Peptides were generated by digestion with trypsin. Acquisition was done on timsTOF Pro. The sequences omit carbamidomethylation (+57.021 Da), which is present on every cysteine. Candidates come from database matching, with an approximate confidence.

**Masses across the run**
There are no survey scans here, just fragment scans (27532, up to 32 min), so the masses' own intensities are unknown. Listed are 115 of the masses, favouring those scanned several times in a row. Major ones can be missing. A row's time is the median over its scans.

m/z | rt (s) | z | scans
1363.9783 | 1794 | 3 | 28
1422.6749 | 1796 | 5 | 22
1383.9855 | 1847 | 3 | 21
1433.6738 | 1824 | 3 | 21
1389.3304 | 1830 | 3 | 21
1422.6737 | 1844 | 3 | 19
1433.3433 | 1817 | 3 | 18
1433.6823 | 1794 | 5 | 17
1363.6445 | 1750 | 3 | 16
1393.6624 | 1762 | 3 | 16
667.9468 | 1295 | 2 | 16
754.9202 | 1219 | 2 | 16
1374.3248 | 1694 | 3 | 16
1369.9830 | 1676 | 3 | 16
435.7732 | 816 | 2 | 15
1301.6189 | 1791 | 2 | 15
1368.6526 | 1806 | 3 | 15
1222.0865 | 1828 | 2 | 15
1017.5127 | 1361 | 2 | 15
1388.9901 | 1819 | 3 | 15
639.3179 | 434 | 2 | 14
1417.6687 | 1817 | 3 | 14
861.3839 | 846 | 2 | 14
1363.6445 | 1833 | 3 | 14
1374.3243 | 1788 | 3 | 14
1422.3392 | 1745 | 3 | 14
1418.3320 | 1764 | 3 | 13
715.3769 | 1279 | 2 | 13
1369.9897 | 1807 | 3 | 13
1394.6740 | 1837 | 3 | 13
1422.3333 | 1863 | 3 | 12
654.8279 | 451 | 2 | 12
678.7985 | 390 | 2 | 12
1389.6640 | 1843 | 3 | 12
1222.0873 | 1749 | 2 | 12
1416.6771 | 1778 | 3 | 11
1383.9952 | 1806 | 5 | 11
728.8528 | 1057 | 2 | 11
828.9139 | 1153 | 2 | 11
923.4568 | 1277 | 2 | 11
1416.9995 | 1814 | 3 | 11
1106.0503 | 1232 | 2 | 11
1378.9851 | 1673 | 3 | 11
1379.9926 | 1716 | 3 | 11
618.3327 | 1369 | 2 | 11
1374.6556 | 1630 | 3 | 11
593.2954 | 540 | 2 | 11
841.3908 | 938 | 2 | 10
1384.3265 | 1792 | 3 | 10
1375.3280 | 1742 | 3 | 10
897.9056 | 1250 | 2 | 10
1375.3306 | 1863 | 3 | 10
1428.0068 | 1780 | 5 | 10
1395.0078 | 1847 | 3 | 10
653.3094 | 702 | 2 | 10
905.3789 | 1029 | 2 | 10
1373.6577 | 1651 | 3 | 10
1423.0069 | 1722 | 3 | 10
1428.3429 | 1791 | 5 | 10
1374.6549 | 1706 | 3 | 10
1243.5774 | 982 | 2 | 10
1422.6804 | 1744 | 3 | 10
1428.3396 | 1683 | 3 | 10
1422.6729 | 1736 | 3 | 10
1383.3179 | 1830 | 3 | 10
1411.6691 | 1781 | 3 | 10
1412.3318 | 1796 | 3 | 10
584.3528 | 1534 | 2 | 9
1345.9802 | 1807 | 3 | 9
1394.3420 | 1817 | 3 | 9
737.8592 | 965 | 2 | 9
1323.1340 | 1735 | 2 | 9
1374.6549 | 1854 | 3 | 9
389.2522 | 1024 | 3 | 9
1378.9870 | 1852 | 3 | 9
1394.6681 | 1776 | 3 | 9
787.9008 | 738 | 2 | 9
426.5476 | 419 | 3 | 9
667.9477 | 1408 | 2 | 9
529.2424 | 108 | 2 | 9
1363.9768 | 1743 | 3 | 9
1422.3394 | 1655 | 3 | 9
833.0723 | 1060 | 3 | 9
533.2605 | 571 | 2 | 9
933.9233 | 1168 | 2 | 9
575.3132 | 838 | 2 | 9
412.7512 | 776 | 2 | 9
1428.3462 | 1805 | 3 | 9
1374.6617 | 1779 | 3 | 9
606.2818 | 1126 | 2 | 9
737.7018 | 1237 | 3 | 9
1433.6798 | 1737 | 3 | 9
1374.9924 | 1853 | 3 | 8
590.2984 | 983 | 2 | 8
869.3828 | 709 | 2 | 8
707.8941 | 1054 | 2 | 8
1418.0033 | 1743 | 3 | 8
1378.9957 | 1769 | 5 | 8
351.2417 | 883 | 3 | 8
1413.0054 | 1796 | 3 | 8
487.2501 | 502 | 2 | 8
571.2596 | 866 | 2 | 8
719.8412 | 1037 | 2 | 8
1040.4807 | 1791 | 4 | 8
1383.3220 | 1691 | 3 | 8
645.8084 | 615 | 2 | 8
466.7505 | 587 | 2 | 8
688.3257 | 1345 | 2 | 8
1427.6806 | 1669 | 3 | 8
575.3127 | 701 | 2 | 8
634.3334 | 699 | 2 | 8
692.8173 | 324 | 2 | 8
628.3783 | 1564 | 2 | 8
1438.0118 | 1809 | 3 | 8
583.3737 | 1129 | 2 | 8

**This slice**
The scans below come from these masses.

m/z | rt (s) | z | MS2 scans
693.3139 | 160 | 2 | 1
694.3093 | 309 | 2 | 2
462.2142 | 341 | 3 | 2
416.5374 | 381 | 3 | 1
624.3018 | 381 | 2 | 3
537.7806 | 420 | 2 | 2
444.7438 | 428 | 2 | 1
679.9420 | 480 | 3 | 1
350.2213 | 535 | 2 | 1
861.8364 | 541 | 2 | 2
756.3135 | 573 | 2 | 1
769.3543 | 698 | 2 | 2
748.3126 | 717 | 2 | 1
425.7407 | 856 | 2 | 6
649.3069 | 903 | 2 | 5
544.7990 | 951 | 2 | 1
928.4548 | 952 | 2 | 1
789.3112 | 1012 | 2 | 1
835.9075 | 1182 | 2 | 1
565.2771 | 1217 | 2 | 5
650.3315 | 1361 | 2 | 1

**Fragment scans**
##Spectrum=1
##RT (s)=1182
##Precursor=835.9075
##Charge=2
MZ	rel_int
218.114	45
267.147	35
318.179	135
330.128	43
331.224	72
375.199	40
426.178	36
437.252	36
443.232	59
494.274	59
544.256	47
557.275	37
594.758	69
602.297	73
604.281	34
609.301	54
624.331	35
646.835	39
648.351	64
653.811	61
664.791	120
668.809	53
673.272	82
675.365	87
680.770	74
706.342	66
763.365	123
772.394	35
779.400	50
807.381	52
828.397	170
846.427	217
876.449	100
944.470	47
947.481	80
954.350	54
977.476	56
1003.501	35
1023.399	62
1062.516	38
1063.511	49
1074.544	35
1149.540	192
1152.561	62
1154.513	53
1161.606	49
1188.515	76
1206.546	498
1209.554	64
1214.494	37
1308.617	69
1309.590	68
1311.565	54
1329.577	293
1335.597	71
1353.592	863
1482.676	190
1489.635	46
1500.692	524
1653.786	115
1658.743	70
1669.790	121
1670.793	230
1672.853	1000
Identified fragments: 675.365 -> y6; 846.427 -> y8; 947.481 -> y9; 1062.516 -> y10; 1149.540 -> y11; 1206.546 -> y12; 1500.692 -> y14; 807.381 -> y15^2; 318.179 -> b3; 609.301 -> b6; 772.394 -> y7-NH3; 1335.597 -> y13-H2O; 668.809 -> y13-NH3^2; 1482.676 -> y14-H2O; 1670.793 -> p; 1063.511 -> y10 13C
Peptide candidates:
* GIFFGSDTGNTENIAK: 90%

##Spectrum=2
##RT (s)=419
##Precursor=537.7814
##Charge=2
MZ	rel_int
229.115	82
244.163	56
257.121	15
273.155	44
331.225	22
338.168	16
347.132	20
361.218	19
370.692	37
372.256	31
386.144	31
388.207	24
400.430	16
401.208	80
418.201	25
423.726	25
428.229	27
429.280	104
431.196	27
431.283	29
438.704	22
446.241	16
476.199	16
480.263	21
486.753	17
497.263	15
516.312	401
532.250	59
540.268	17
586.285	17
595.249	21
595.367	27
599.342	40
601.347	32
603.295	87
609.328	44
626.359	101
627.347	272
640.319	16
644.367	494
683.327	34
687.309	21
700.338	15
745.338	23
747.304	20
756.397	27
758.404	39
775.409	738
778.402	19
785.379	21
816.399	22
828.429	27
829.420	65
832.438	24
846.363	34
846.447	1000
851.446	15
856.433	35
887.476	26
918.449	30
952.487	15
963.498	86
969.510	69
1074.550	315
Identified fragments: 244.163 -> y2; 372.256 -> y3; 429.280 -> y4; 516.312 -> y5; 644.367 -> y6; 775.409 -> y7; 388.207 -> y7^2; 846.447 -> y8; 423.726 -> y8^2; 480.263 -> y9^2; 229.115 -> b2; 431.196 -> b4; 626.359 -> y6-H2O; 627.347 -> y6-NH3; 828.429 -> y8-H2O; 829.420 -> y8-NH3; 1074.550 -> p; 273.155 -> internal SGK; 401.208 -> internal QSGK
Peptide candidates:
* DIAMQSGKPK: 99%

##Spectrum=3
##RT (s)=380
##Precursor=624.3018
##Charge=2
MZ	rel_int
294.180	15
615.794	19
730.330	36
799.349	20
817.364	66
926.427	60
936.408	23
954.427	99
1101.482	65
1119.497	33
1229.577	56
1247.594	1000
Identified fragments: 294.180 -> y2; 730.330 -> b6; 817.364 -> b7; 954.427 -> b8; 1101.482 -> b9; 799.349 -> b7-H2O; 936.408 -> b8-H2O; 926.427 -> a8; 615.794 -> p-NH3^2; 1247.594 -> p
Peptide candidates:
* IRDESESHFK: 90%

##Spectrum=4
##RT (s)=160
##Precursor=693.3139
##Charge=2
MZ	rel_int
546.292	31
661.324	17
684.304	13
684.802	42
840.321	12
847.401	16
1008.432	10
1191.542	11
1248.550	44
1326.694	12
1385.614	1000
Identified fragments: 546.292 -> y4; 661.324 -> y5; 847.401 -> y6; 1191.542 -> y9; 1248.550 -> y10; 840.321 -> b7; 684.304 -> p-H2O^2; 684.802 -> p-NH3^2; 1385.614 -> p
Peptide candidates:
* HGESQWN[+0.9840]KENR: 95%

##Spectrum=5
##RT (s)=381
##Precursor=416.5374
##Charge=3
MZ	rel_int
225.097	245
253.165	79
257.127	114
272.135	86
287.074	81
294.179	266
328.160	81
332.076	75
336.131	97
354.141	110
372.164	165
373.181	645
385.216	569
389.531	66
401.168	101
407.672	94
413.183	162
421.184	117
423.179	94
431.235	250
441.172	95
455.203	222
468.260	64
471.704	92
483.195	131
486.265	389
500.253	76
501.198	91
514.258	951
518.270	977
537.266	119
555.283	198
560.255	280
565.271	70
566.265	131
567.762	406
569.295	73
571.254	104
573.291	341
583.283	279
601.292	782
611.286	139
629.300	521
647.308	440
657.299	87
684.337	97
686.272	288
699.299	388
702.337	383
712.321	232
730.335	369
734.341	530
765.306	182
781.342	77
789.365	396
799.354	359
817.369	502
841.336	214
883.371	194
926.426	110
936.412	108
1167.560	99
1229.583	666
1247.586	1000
The same neutral mass as scan 3, in a different charge state and at about the same time. Shared peaks include scan 3's b6, b7 and y2.
Identified fragments: 294.179 -> y2; 431.235 -> y3; 518.270 -> y4; 647.308 -> y5; 734.341 -> y6; 567.762 -> y9^2; 385.216 -> b3; 514.258 -> b4; 601.292 -> b5; 730.335 -> b6; 817.369 -> b7; 500.253 -> y4-H2O; 629.300 -> y5-H2O; 253.165 -> b2-NH3; 583.283 -> b5-H2O; 712.321 -> b6-H2O; 799.354 -> b7-H2O; 936.412 -> b8-H2O; 486.265 -> a4; 573.291 -> a5; 702.337 -> a6; 789.365 -> a7; 1247.586 -> p; 225.097 -> internal SH; 272.135 -> internal RD; 354.141 -> internal ESH; 372.164 -> internal SHF; 441.172 -> internal SESH
Peptide candidates:
* IRDESESHFK: 99%

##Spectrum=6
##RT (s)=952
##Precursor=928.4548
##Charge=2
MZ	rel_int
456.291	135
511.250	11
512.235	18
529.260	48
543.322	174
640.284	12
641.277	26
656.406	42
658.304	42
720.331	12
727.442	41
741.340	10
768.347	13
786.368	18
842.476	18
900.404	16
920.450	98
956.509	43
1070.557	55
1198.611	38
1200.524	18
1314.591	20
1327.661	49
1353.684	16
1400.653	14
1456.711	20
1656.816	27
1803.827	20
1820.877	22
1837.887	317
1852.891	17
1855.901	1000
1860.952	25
Identified fragments: 456.291 -> y4; 543.322 -> y5; 656.406 -> y6; 727.442 -> y7; 842.476 -> y8; 956.509 -> y9; 1070.557 -> y10; 1198.611 -> y11; 1327.661 -> y12; 1456.711 -> y13; 1656.816 -> y15; 529.260 -> b5; 658.304 -> b6; 786.368 -> b7; 900.404 -> b8; 1200.524 -> b11; 1400.653 -> b13; 720.331 -> y13-NH3^2; 511.250 -> b5-H2O; 512.235 -> b5-NH3; 640.284 -> b6-H2O; 641.277 -> b6-NH3; 768.347 -> b7-H2O; 1855.901 -> p
Peptide candidates:
* QASLEEQNNDALSPAIR: 99%

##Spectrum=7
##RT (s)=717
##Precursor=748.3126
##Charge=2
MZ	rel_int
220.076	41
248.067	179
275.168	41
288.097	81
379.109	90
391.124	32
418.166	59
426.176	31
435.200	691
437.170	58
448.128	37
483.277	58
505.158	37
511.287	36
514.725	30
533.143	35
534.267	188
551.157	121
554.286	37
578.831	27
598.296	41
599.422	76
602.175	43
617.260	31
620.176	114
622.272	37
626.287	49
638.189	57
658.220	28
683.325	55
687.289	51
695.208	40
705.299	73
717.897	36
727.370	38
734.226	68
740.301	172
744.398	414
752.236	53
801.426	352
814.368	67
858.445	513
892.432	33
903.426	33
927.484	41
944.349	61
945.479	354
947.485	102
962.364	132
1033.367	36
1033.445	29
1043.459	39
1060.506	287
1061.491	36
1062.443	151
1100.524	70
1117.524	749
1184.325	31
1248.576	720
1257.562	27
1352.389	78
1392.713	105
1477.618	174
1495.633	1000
Identified fragments: 275.168 -> y2; 435.200 -> y3; 534.267 -> y4; 744.398 -> y6; 801.426 -> y7; 858.445 -> y8; 945.479 -> y9; 1060.506 -> y10; 1117.524 -> y11; 1248.576 -> y12; 248.067 -> b2; 379.109 -> b3; 551.157 -> b5; 638.189 -> b6; 695.208 -> b7; 752.236 -> b8; 962.364 -> b10; 727.370 -> y6-NH3; 533.143 -> b5-H2O; 620.176 -> b6-H2O; 734.226 -> b8-H2O; 944.349 -> b10-H2O; 220.076 -> a2; 1495.633 -> p; 391.124 -> internal MGDS; 598.296 -> internal PLVCQ
Peptide candidates:
* SCMGDSGGPLVCQK: 99%

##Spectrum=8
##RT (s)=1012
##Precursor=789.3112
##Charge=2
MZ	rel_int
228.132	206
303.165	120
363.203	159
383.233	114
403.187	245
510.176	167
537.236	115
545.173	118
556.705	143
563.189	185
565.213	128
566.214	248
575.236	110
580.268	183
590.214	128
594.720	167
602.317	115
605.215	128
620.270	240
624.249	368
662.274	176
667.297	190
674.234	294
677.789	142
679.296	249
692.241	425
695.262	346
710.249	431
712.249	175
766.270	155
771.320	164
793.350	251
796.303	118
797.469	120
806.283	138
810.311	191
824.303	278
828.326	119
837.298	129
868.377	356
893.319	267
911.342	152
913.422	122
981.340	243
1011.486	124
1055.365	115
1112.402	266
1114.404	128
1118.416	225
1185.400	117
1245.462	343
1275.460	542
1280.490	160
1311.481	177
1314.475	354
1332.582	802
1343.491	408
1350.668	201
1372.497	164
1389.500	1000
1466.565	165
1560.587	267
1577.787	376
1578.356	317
Identified fragments: 303.165 -> y4; 580.268 -> y7; 667.297 -> y8; 868.377 -> y11; 563.189 -> b7; 710.249 -> b8; 824.303 -> b10; 911.342 -> b11; 1055.365 -> b13; 1112.402 -> b14; 1275.460 -> b15; 1389.500 -> b17; 228.132 -> y3-H2O; 793.350 -> y10-H2O; 545.173 -> b7-H2O; 692.241 -> b8-H2O; 806.283 -> b10-H2O; 893.319 -> b11-H2O; 1314.475 -> b16-H2O; 796.303 -> a10
Peptide candidates:
* GSSGGGCFGGSSGGYGGLG: 99%

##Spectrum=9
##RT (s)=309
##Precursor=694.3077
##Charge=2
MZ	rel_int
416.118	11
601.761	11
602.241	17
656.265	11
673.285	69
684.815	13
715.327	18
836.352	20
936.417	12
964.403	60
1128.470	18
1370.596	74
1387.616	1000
Identified fragments: 715.327 -> y5; 673.285 -> b6; 836.352 -> b7; 964.403 -> b8; 656.265 -> b6-NH3; 936.417 -> a8; 1387.616 -> p
Peptide candidates:
* RSENADYQYNK: 85%
* other: 15%

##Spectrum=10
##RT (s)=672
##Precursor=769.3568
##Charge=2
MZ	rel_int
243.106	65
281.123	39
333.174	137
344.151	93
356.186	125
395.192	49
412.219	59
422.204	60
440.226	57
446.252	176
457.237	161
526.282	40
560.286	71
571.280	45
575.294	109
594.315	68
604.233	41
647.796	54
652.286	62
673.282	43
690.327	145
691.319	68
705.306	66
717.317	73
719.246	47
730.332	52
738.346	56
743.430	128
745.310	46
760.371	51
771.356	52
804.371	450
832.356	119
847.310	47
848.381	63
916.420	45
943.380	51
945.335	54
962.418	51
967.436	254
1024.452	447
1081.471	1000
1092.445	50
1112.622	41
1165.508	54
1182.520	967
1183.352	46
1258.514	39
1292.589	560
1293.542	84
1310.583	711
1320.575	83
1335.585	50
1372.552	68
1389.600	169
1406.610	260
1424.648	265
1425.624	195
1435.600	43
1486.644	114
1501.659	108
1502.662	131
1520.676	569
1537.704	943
Identified fragments: 333.174 -> y3; 446.252 -> y4; 575.294 -> y5; 690.327 -> y6; 804.371 -> y7; 967.436 -> y8; 1024.452 -> y9; 1081.471 -> y10; 1182.520 -> y11; 1310.583 -> y12; 1424.648 -> y13; 356.186 -> b3; 457.237 -> b4; 571.280 -> b6; 848.381 -> b8; 1092.445 -> b10; 1165.508 -> y11-NH3; 1292.589 -> y12-H2O; 1293.542 -> y12-NH3; 1406.610 -> y13-H2O; 717.317 -> b7-NH3; 1537.704 -> p; 243.106 -> internal NQ
Peptide candidates:
* INQTGGYNDEIEGK: 99%

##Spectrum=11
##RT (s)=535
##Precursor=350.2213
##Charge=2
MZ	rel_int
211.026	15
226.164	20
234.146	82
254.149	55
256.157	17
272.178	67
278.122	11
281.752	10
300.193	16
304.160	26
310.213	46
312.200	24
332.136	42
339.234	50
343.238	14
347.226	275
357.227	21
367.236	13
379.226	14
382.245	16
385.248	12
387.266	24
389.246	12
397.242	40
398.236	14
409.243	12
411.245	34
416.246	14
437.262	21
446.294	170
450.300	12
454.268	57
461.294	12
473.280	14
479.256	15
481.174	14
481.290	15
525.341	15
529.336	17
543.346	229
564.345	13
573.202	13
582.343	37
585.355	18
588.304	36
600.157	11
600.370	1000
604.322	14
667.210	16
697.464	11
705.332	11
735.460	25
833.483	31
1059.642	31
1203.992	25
Identified fragments: 234.146 -> y2; 347.226 -> y3; 446.294 -> y4; 543.346 -> y5; 272.178 -> y5^2; 600.370 -> y6; 254.149 -> b3; 525.341 -> y5-H2O; 300.193 -> internal VIS; 310.213 -> internal PVI; 397.242 -> internal PVIS
Peptide candidates:
* VGPVISK: 99%

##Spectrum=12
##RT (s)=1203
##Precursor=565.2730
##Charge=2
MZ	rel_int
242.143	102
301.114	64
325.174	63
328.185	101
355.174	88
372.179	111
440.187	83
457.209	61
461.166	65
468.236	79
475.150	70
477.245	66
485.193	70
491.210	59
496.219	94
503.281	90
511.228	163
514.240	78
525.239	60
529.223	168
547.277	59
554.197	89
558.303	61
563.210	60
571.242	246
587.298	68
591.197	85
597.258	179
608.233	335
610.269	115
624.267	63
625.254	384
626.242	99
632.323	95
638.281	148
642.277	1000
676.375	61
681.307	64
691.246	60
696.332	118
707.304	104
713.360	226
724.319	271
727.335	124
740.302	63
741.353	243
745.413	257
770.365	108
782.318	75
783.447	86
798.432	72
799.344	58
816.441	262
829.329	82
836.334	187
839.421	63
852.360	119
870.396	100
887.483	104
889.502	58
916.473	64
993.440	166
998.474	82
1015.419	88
Identified fragments: 457.209 -> b4; 571.242 -> b5; 642.277 -> b6; 741.353 -> b7; 870.396 -> b8; 372.179 -> y3-NH3; 770.365 -> y7-H2O; 998.474 -> y9-NH3; 624.267 -> b6-H2O; 625.254 -> b6-NH3; 724.319 -> b7-NH3; 713.360 -> a7; 301.114 -> internal DNA
Peptide candidates:
* NNLDNAVEQL: 95%

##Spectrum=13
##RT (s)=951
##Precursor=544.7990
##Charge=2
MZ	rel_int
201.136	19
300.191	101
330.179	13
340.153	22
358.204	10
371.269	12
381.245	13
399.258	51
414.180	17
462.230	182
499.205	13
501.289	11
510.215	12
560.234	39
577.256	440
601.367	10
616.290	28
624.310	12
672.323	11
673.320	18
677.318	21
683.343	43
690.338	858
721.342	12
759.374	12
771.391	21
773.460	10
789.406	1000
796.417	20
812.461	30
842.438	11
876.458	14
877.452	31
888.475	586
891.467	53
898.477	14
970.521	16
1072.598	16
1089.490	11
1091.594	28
Identified fragments: 462.230 -> y4; 577.256 -> y5; 690.338 -> y6; 789.406 -> y7; 888.475 -> y8; 501.289 -> y9^2; 300.191 -> b3; 399.258 -> b4; 560.234 -> y5-NH3; 672.323 -> y6-H2O; 673.320 -> y6-NH3; 771.391 -> y7-H2O; 381.245 -> b4-H2O
Peptide candidates:
* SLVVLDSAER: 99%

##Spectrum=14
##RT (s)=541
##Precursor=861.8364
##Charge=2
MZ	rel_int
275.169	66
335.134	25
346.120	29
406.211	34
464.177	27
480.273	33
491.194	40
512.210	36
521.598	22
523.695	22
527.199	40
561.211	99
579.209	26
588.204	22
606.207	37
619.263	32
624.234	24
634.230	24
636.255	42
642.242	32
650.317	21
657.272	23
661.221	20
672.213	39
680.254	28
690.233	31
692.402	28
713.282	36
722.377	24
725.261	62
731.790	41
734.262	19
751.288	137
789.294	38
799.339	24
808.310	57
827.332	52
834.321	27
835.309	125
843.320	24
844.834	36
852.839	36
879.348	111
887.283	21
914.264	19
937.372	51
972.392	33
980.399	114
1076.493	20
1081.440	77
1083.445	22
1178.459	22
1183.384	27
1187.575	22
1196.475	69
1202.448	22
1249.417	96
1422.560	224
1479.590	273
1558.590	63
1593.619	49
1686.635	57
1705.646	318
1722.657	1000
Identified fragments: 275.169 -> y2; 406.211 -> y3; 636.255 -> y5; 751.288 -> y6; 879.348 -> y7; 980.399 -> y8; 1081.440 -> y9; 1196.475 -> y10; 1422.560 -> y12; 1479.590 -> y13; 1593.619 -> y14; 642.242 -> b6; 972.392 -> b9; 1202.448 -> b11; 734.262 -> y6-NH3; 1178.459 -> y10-H2O; 731.790 -> y13-NH3^2; 624.234 -> b6-H2O; 725.261 -> b7-H2O; 1558.590 -> b14-H2O; 852.839 -> p-H2O^2
Peptide candidates:
* ENGPEDTTQDDDMKQ: 99%

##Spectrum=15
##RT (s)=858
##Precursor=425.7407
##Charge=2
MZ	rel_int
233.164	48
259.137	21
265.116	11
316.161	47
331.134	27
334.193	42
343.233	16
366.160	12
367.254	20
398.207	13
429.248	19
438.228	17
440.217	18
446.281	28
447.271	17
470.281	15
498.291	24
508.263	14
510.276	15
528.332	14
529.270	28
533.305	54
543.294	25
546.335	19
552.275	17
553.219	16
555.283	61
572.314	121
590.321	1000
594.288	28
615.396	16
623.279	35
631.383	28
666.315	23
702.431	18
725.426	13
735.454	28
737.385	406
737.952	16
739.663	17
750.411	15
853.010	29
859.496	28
Identified fragments: none made
Peptide candidates: not identified

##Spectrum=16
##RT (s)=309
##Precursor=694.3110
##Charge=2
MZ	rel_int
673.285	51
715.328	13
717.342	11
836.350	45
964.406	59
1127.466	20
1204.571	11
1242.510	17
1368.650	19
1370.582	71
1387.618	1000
The same precursor as scan 9 and at about the same time. Recurring here: that scan's b6, b7 and b8.
Identified fragments: 673.285 -> b6; 836.350 -> b7; 964.406 -> b8; 1127.466 -> b9; 1387.618 -> p
Peptide candidates:
* RSENADYQYNK: 90%

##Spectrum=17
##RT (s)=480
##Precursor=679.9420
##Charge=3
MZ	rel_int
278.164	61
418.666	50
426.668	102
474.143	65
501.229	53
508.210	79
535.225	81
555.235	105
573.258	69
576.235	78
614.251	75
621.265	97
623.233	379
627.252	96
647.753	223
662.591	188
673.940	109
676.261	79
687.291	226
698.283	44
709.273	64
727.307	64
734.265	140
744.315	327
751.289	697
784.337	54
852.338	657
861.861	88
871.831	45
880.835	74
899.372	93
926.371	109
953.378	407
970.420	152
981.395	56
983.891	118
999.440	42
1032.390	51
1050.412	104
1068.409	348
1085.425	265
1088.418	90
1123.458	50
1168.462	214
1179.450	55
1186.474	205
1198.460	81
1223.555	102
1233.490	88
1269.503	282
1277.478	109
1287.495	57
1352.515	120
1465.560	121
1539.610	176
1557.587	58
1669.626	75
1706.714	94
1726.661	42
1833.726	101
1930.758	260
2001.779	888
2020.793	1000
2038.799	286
Identified fragments: 508.210 -> y4; 623.233 -> y5; 751.289 -> y6; 852.338 -> y7; 426.668 -> y7^2; 953.378 -> y8; 1068.409 -> y9; 647.753 -> y11^2; 676.261 -> y12^2; 1465.560 -> y13; 861.861 -> y15^2; 926.371 -> y16^2; 983.891 -> y17^2; 573.258 -> b5; 687.291 -> b6; 744.315 -> b7; 970.420 -> b9; 1085.425 -> b10; 1186.474 -> b11; 880.835 -> b16^2; 734.265 -> y6-NH3; 1050.412 -> y9-H2O; 1179.450 -> y10-H2O; 1277.478 -> y11-NH3; 1833.726 -> y16-H2O; 555.235 -> b5-H2O; 1168.462 -> b11-H2O; 1269.503 -> b12-H2O; 871.831 -> b16-H2O^2; 673.940 -> p-H2O^3; 474.143 -> internal QDDD; 501.229 -> internal EKEN
Peptide candidates:
* ADEKENGPEDTTQDDDMK: 99%

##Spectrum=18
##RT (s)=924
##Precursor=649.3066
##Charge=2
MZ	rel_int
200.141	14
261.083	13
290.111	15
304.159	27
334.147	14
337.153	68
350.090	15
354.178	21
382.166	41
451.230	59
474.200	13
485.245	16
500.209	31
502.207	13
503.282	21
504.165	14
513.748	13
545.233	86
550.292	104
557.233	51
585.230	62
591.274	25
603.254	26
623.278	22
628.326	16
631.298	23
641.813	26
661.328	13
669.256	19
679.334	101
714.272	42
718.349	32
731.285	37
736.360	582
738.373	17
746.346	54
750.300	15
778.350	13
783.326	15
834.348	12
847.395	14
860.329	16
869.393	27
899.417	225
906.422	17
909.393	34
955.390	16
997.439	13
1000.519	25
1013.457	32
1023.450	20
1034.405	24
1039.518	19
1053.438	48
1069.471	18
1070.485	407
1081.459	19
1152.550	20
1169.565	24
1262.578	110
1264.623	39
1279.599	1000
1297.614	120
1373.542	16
Identified fragments: 304.159 -> y2; 451.230 -> y3; 550.292 -> y4; 679.334 -> y5; 736.360 -> y6; 899.417 -> y7; 1013.457 -> y8; 1070.485 -> y9; 1169.565 -> y10; 847.395 -> b8; 661.328 -> y5-H2O; 718.349 -> y6-H2O; 1053.438 -> y9-NH3; 1152.550 -> y10-NH3; 382.166 -> b4-NH3; 545.233 -> b5-NH3; 731.285 -> b7-NH3; 200.141 -> a2; 1297.614 -> p
Peptide candidates:
* QVGNYGEVFER: 99%

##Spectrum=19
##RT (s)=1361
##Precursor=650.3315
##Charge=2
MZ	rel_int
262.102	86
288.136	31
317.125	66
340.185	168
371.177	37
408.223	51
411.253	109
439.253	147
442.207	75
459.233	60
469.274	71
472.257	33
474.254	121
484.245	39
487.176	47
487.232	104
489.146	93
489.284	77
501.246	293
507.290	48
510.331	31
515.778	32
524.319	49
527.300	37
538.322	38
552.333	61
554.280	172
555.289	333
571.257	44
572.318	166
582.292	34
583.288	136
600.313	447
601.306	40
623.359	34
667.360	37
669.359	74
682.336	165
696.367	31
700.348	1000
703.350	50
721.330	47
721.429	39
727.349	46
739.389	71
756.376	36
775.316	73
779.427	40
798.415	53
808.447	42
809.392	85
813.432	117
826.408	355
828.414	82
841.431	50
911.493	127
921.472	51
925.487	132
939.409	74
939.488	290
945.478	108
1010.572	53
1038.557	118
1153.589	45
Identified fragments: 262.102 -> y2; 474.254 -> y4; 700.348 -> y6; 813.432 -> y7; 288.136 -> b3; 487.232 -> b5; 600.313 -> b6; 826.408 -> b8; 939.488 -> b9; 1038.557 -> b10; 1153.589 -> b11; 682.336 -> y6-H2O; 583.288 -> b6-NH3; 459.233 -> a5; 572.318 -> a6; 798.415 -> a8; 911.493 -> a9; 1010.572 -> a10; 317.125 -> internal MGQ; 340.185 -> internal LPE; 439.253 -> internal PELV; 554.280 -> internal PELVD
Peptide candidates:
* VMGQALPELVDQ: 99%

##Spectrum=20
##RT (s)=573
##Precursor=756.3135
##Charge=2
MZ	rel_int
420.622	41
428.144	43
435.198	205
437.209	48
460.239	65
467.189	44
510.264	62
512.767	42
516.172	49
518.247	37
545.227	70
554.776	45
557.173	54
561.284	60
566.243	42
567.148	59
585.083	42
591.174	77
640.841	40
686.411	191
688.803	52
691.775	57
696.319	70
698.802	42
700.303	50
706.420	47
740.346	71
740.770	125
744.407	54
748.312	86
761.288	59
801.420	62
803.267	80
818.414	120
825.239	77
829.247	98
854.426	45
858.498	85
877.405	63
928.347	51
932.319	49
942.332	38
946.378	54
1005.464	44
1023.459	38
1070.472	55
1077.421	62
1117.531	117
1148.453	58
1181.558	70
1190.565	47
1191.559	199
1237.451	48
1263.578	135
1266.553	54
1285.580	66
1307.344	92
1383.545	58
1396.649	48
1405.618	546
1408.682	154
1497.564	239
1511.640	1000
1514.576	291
Compared with scan 7, the neutral mass is about 16.00 Da heavier. The peaks in common include scan 7's y3, y6 and y7. Shifted by that mass: scan 7's b5 to 567.148.
Identified fragments: 435.198 -> y3; 744.407 -> y6; 801.420 -> y7; 567.148 -> b5; 1077.421 -> b11; 1237.451 -> b12
Peptide candidates:
* SCM[+15.9949]GDSGGPLVCQK: 85%
* other: 15%

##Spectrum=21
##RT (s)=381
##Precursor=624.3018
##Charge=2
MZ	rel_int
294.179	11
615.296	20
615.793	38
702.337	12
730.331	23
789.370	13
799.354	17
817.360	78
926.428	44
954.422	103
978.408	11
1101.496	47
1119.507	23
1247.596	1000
Same precursor as scan 3 and at about the same time. Recurring here: scan 3's b6, b7, b8, b9 and y2.
Identified fragments: 294.179 -> y2; 978.408 -> y8; 730.331 -> b6; 817.360 -> b7; 954.422 -> b8; 1101.496 -> b9; 799.354 -> b7-H2O; 702.337 -> a6; 789.370 -> a7; 926.428 -> a8; 615.296 -> p-H2O^2; 1247.596 -> p
Peptide candidates:
* IRDESESHFK: 99%

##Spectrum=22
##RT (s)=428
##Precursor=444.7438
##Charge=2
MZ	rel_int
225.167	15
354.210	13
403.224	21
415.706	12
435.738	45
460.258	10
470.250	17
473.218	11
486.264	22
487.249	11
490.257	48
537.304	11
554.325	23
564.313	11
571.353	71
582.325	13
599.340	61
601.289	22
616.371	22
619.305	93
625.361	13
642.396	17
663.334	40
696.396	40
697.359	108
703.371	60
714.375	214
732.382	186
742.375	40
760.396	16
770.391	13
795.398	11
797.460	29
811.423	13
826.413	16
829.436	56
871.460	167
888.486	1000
Identified fragments: 403.224 -> y3; 490.257 -> y4; 619.305 -> y5; 732.382 -> y6; 486.264 -> b4; 601.289 -> b5; 714.375 -> b6; 435.738 -> p-H2O^2; 888.486 -> p
Peptide candidates:
* RLESDLR: 95%

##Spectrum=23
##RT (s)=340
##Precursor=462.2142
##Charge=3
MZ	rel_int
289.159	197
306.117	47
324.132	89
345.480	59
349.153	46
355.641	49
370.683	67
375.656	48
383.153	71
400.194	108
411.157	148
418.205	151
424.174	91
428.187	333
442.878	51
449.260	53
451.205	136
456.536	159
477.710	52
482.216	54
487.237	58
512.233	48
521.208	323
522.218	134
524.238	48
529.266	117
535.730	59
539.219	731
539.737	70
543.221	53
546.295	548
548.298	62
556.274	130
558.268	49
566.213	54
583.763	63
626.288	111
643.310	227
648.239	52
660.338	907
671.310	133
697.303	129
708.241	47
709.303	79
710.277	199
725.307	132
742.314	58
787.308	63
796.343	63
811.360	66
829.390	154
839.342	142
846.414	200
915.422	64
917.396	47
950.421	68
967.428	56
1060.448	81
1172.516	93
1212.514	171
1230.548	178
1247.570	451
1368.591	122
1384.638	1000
Compared with scan 4, the neutral mass is about 0.99 Da lighter. Shared peaks include scan 4's y4. Shifted by that mass: scan 4's b7 to 839.342, y5 to 660.338, y6 to 846.414, y10 to 1247.570.
Identified fragments: 289.159 -> y2; 418.205 -> y3; 546.295 -> y4; 660.338 -> y5; 846.414 -> y6; 1247.570 -> y10; 324.132 -> b3; 411.157 -> b4; 539.219 -> b5; 725.307 -> b6; 839.342 -> b7; 967.428 -> b8; 400.194 -> y3-H2O; 529.266 -> y4-NH3; 643.310 -> y5-NH3; 829.390 -> y6-NH3; 1172.516 -> y9-H2O; 1230.548 -> y10-NH3; 306.117 -> b3-H2O; 521.208 -> b5-H2O; 950.421 -> b8-NH3; 539.737 -> b9-H2O^2; 697.303 -> a6; 456.536 -> p-NH3^3; 558.268 -> internal WNKE
Peptide candidates:
* HGESQWNKENR: 99%

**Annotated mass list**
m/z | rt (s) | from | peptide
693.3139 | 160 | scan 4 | HGESQWN[+0.9840]KENR
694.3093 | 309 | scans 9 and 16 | RSENADYQYNK
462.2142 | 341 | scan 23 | HGESQWNKENR
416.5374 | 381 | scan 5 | IRDESESHFK
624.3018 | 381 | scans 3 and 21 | IRDESESHFK
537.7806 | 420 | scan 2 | DIAMQSGKPK
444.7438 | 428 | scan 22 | RLESDLR
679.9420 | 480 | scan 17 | ADEKENGPEDTTQDDDMK
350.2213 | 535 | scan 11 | VGPVISK
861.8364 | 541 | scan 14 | ENGPEDTTQDDDMKQ
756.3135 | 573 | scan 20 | SCM[+15.9949]GDSGGPLVCQK
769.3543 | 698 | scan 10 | INQTGGYNDEIEGK
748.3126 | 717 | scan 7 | SCMGDSGGPLVCQK
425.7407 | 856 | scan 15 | unknown
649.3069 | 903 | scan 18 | QVGNYGEVFER
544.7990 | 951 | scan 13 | SLVVLDSAER
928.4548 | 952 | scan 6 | QASLEEQNNDALSPAIR
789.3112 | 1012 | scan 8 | GSSGGGCFGGSSGGYGGLG
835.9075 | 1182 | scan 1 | GIFFGSDTGNTENIAK
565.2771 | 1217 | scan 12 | NNLDNAVEQL
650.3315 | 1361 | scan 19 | VMGQALPELVDQ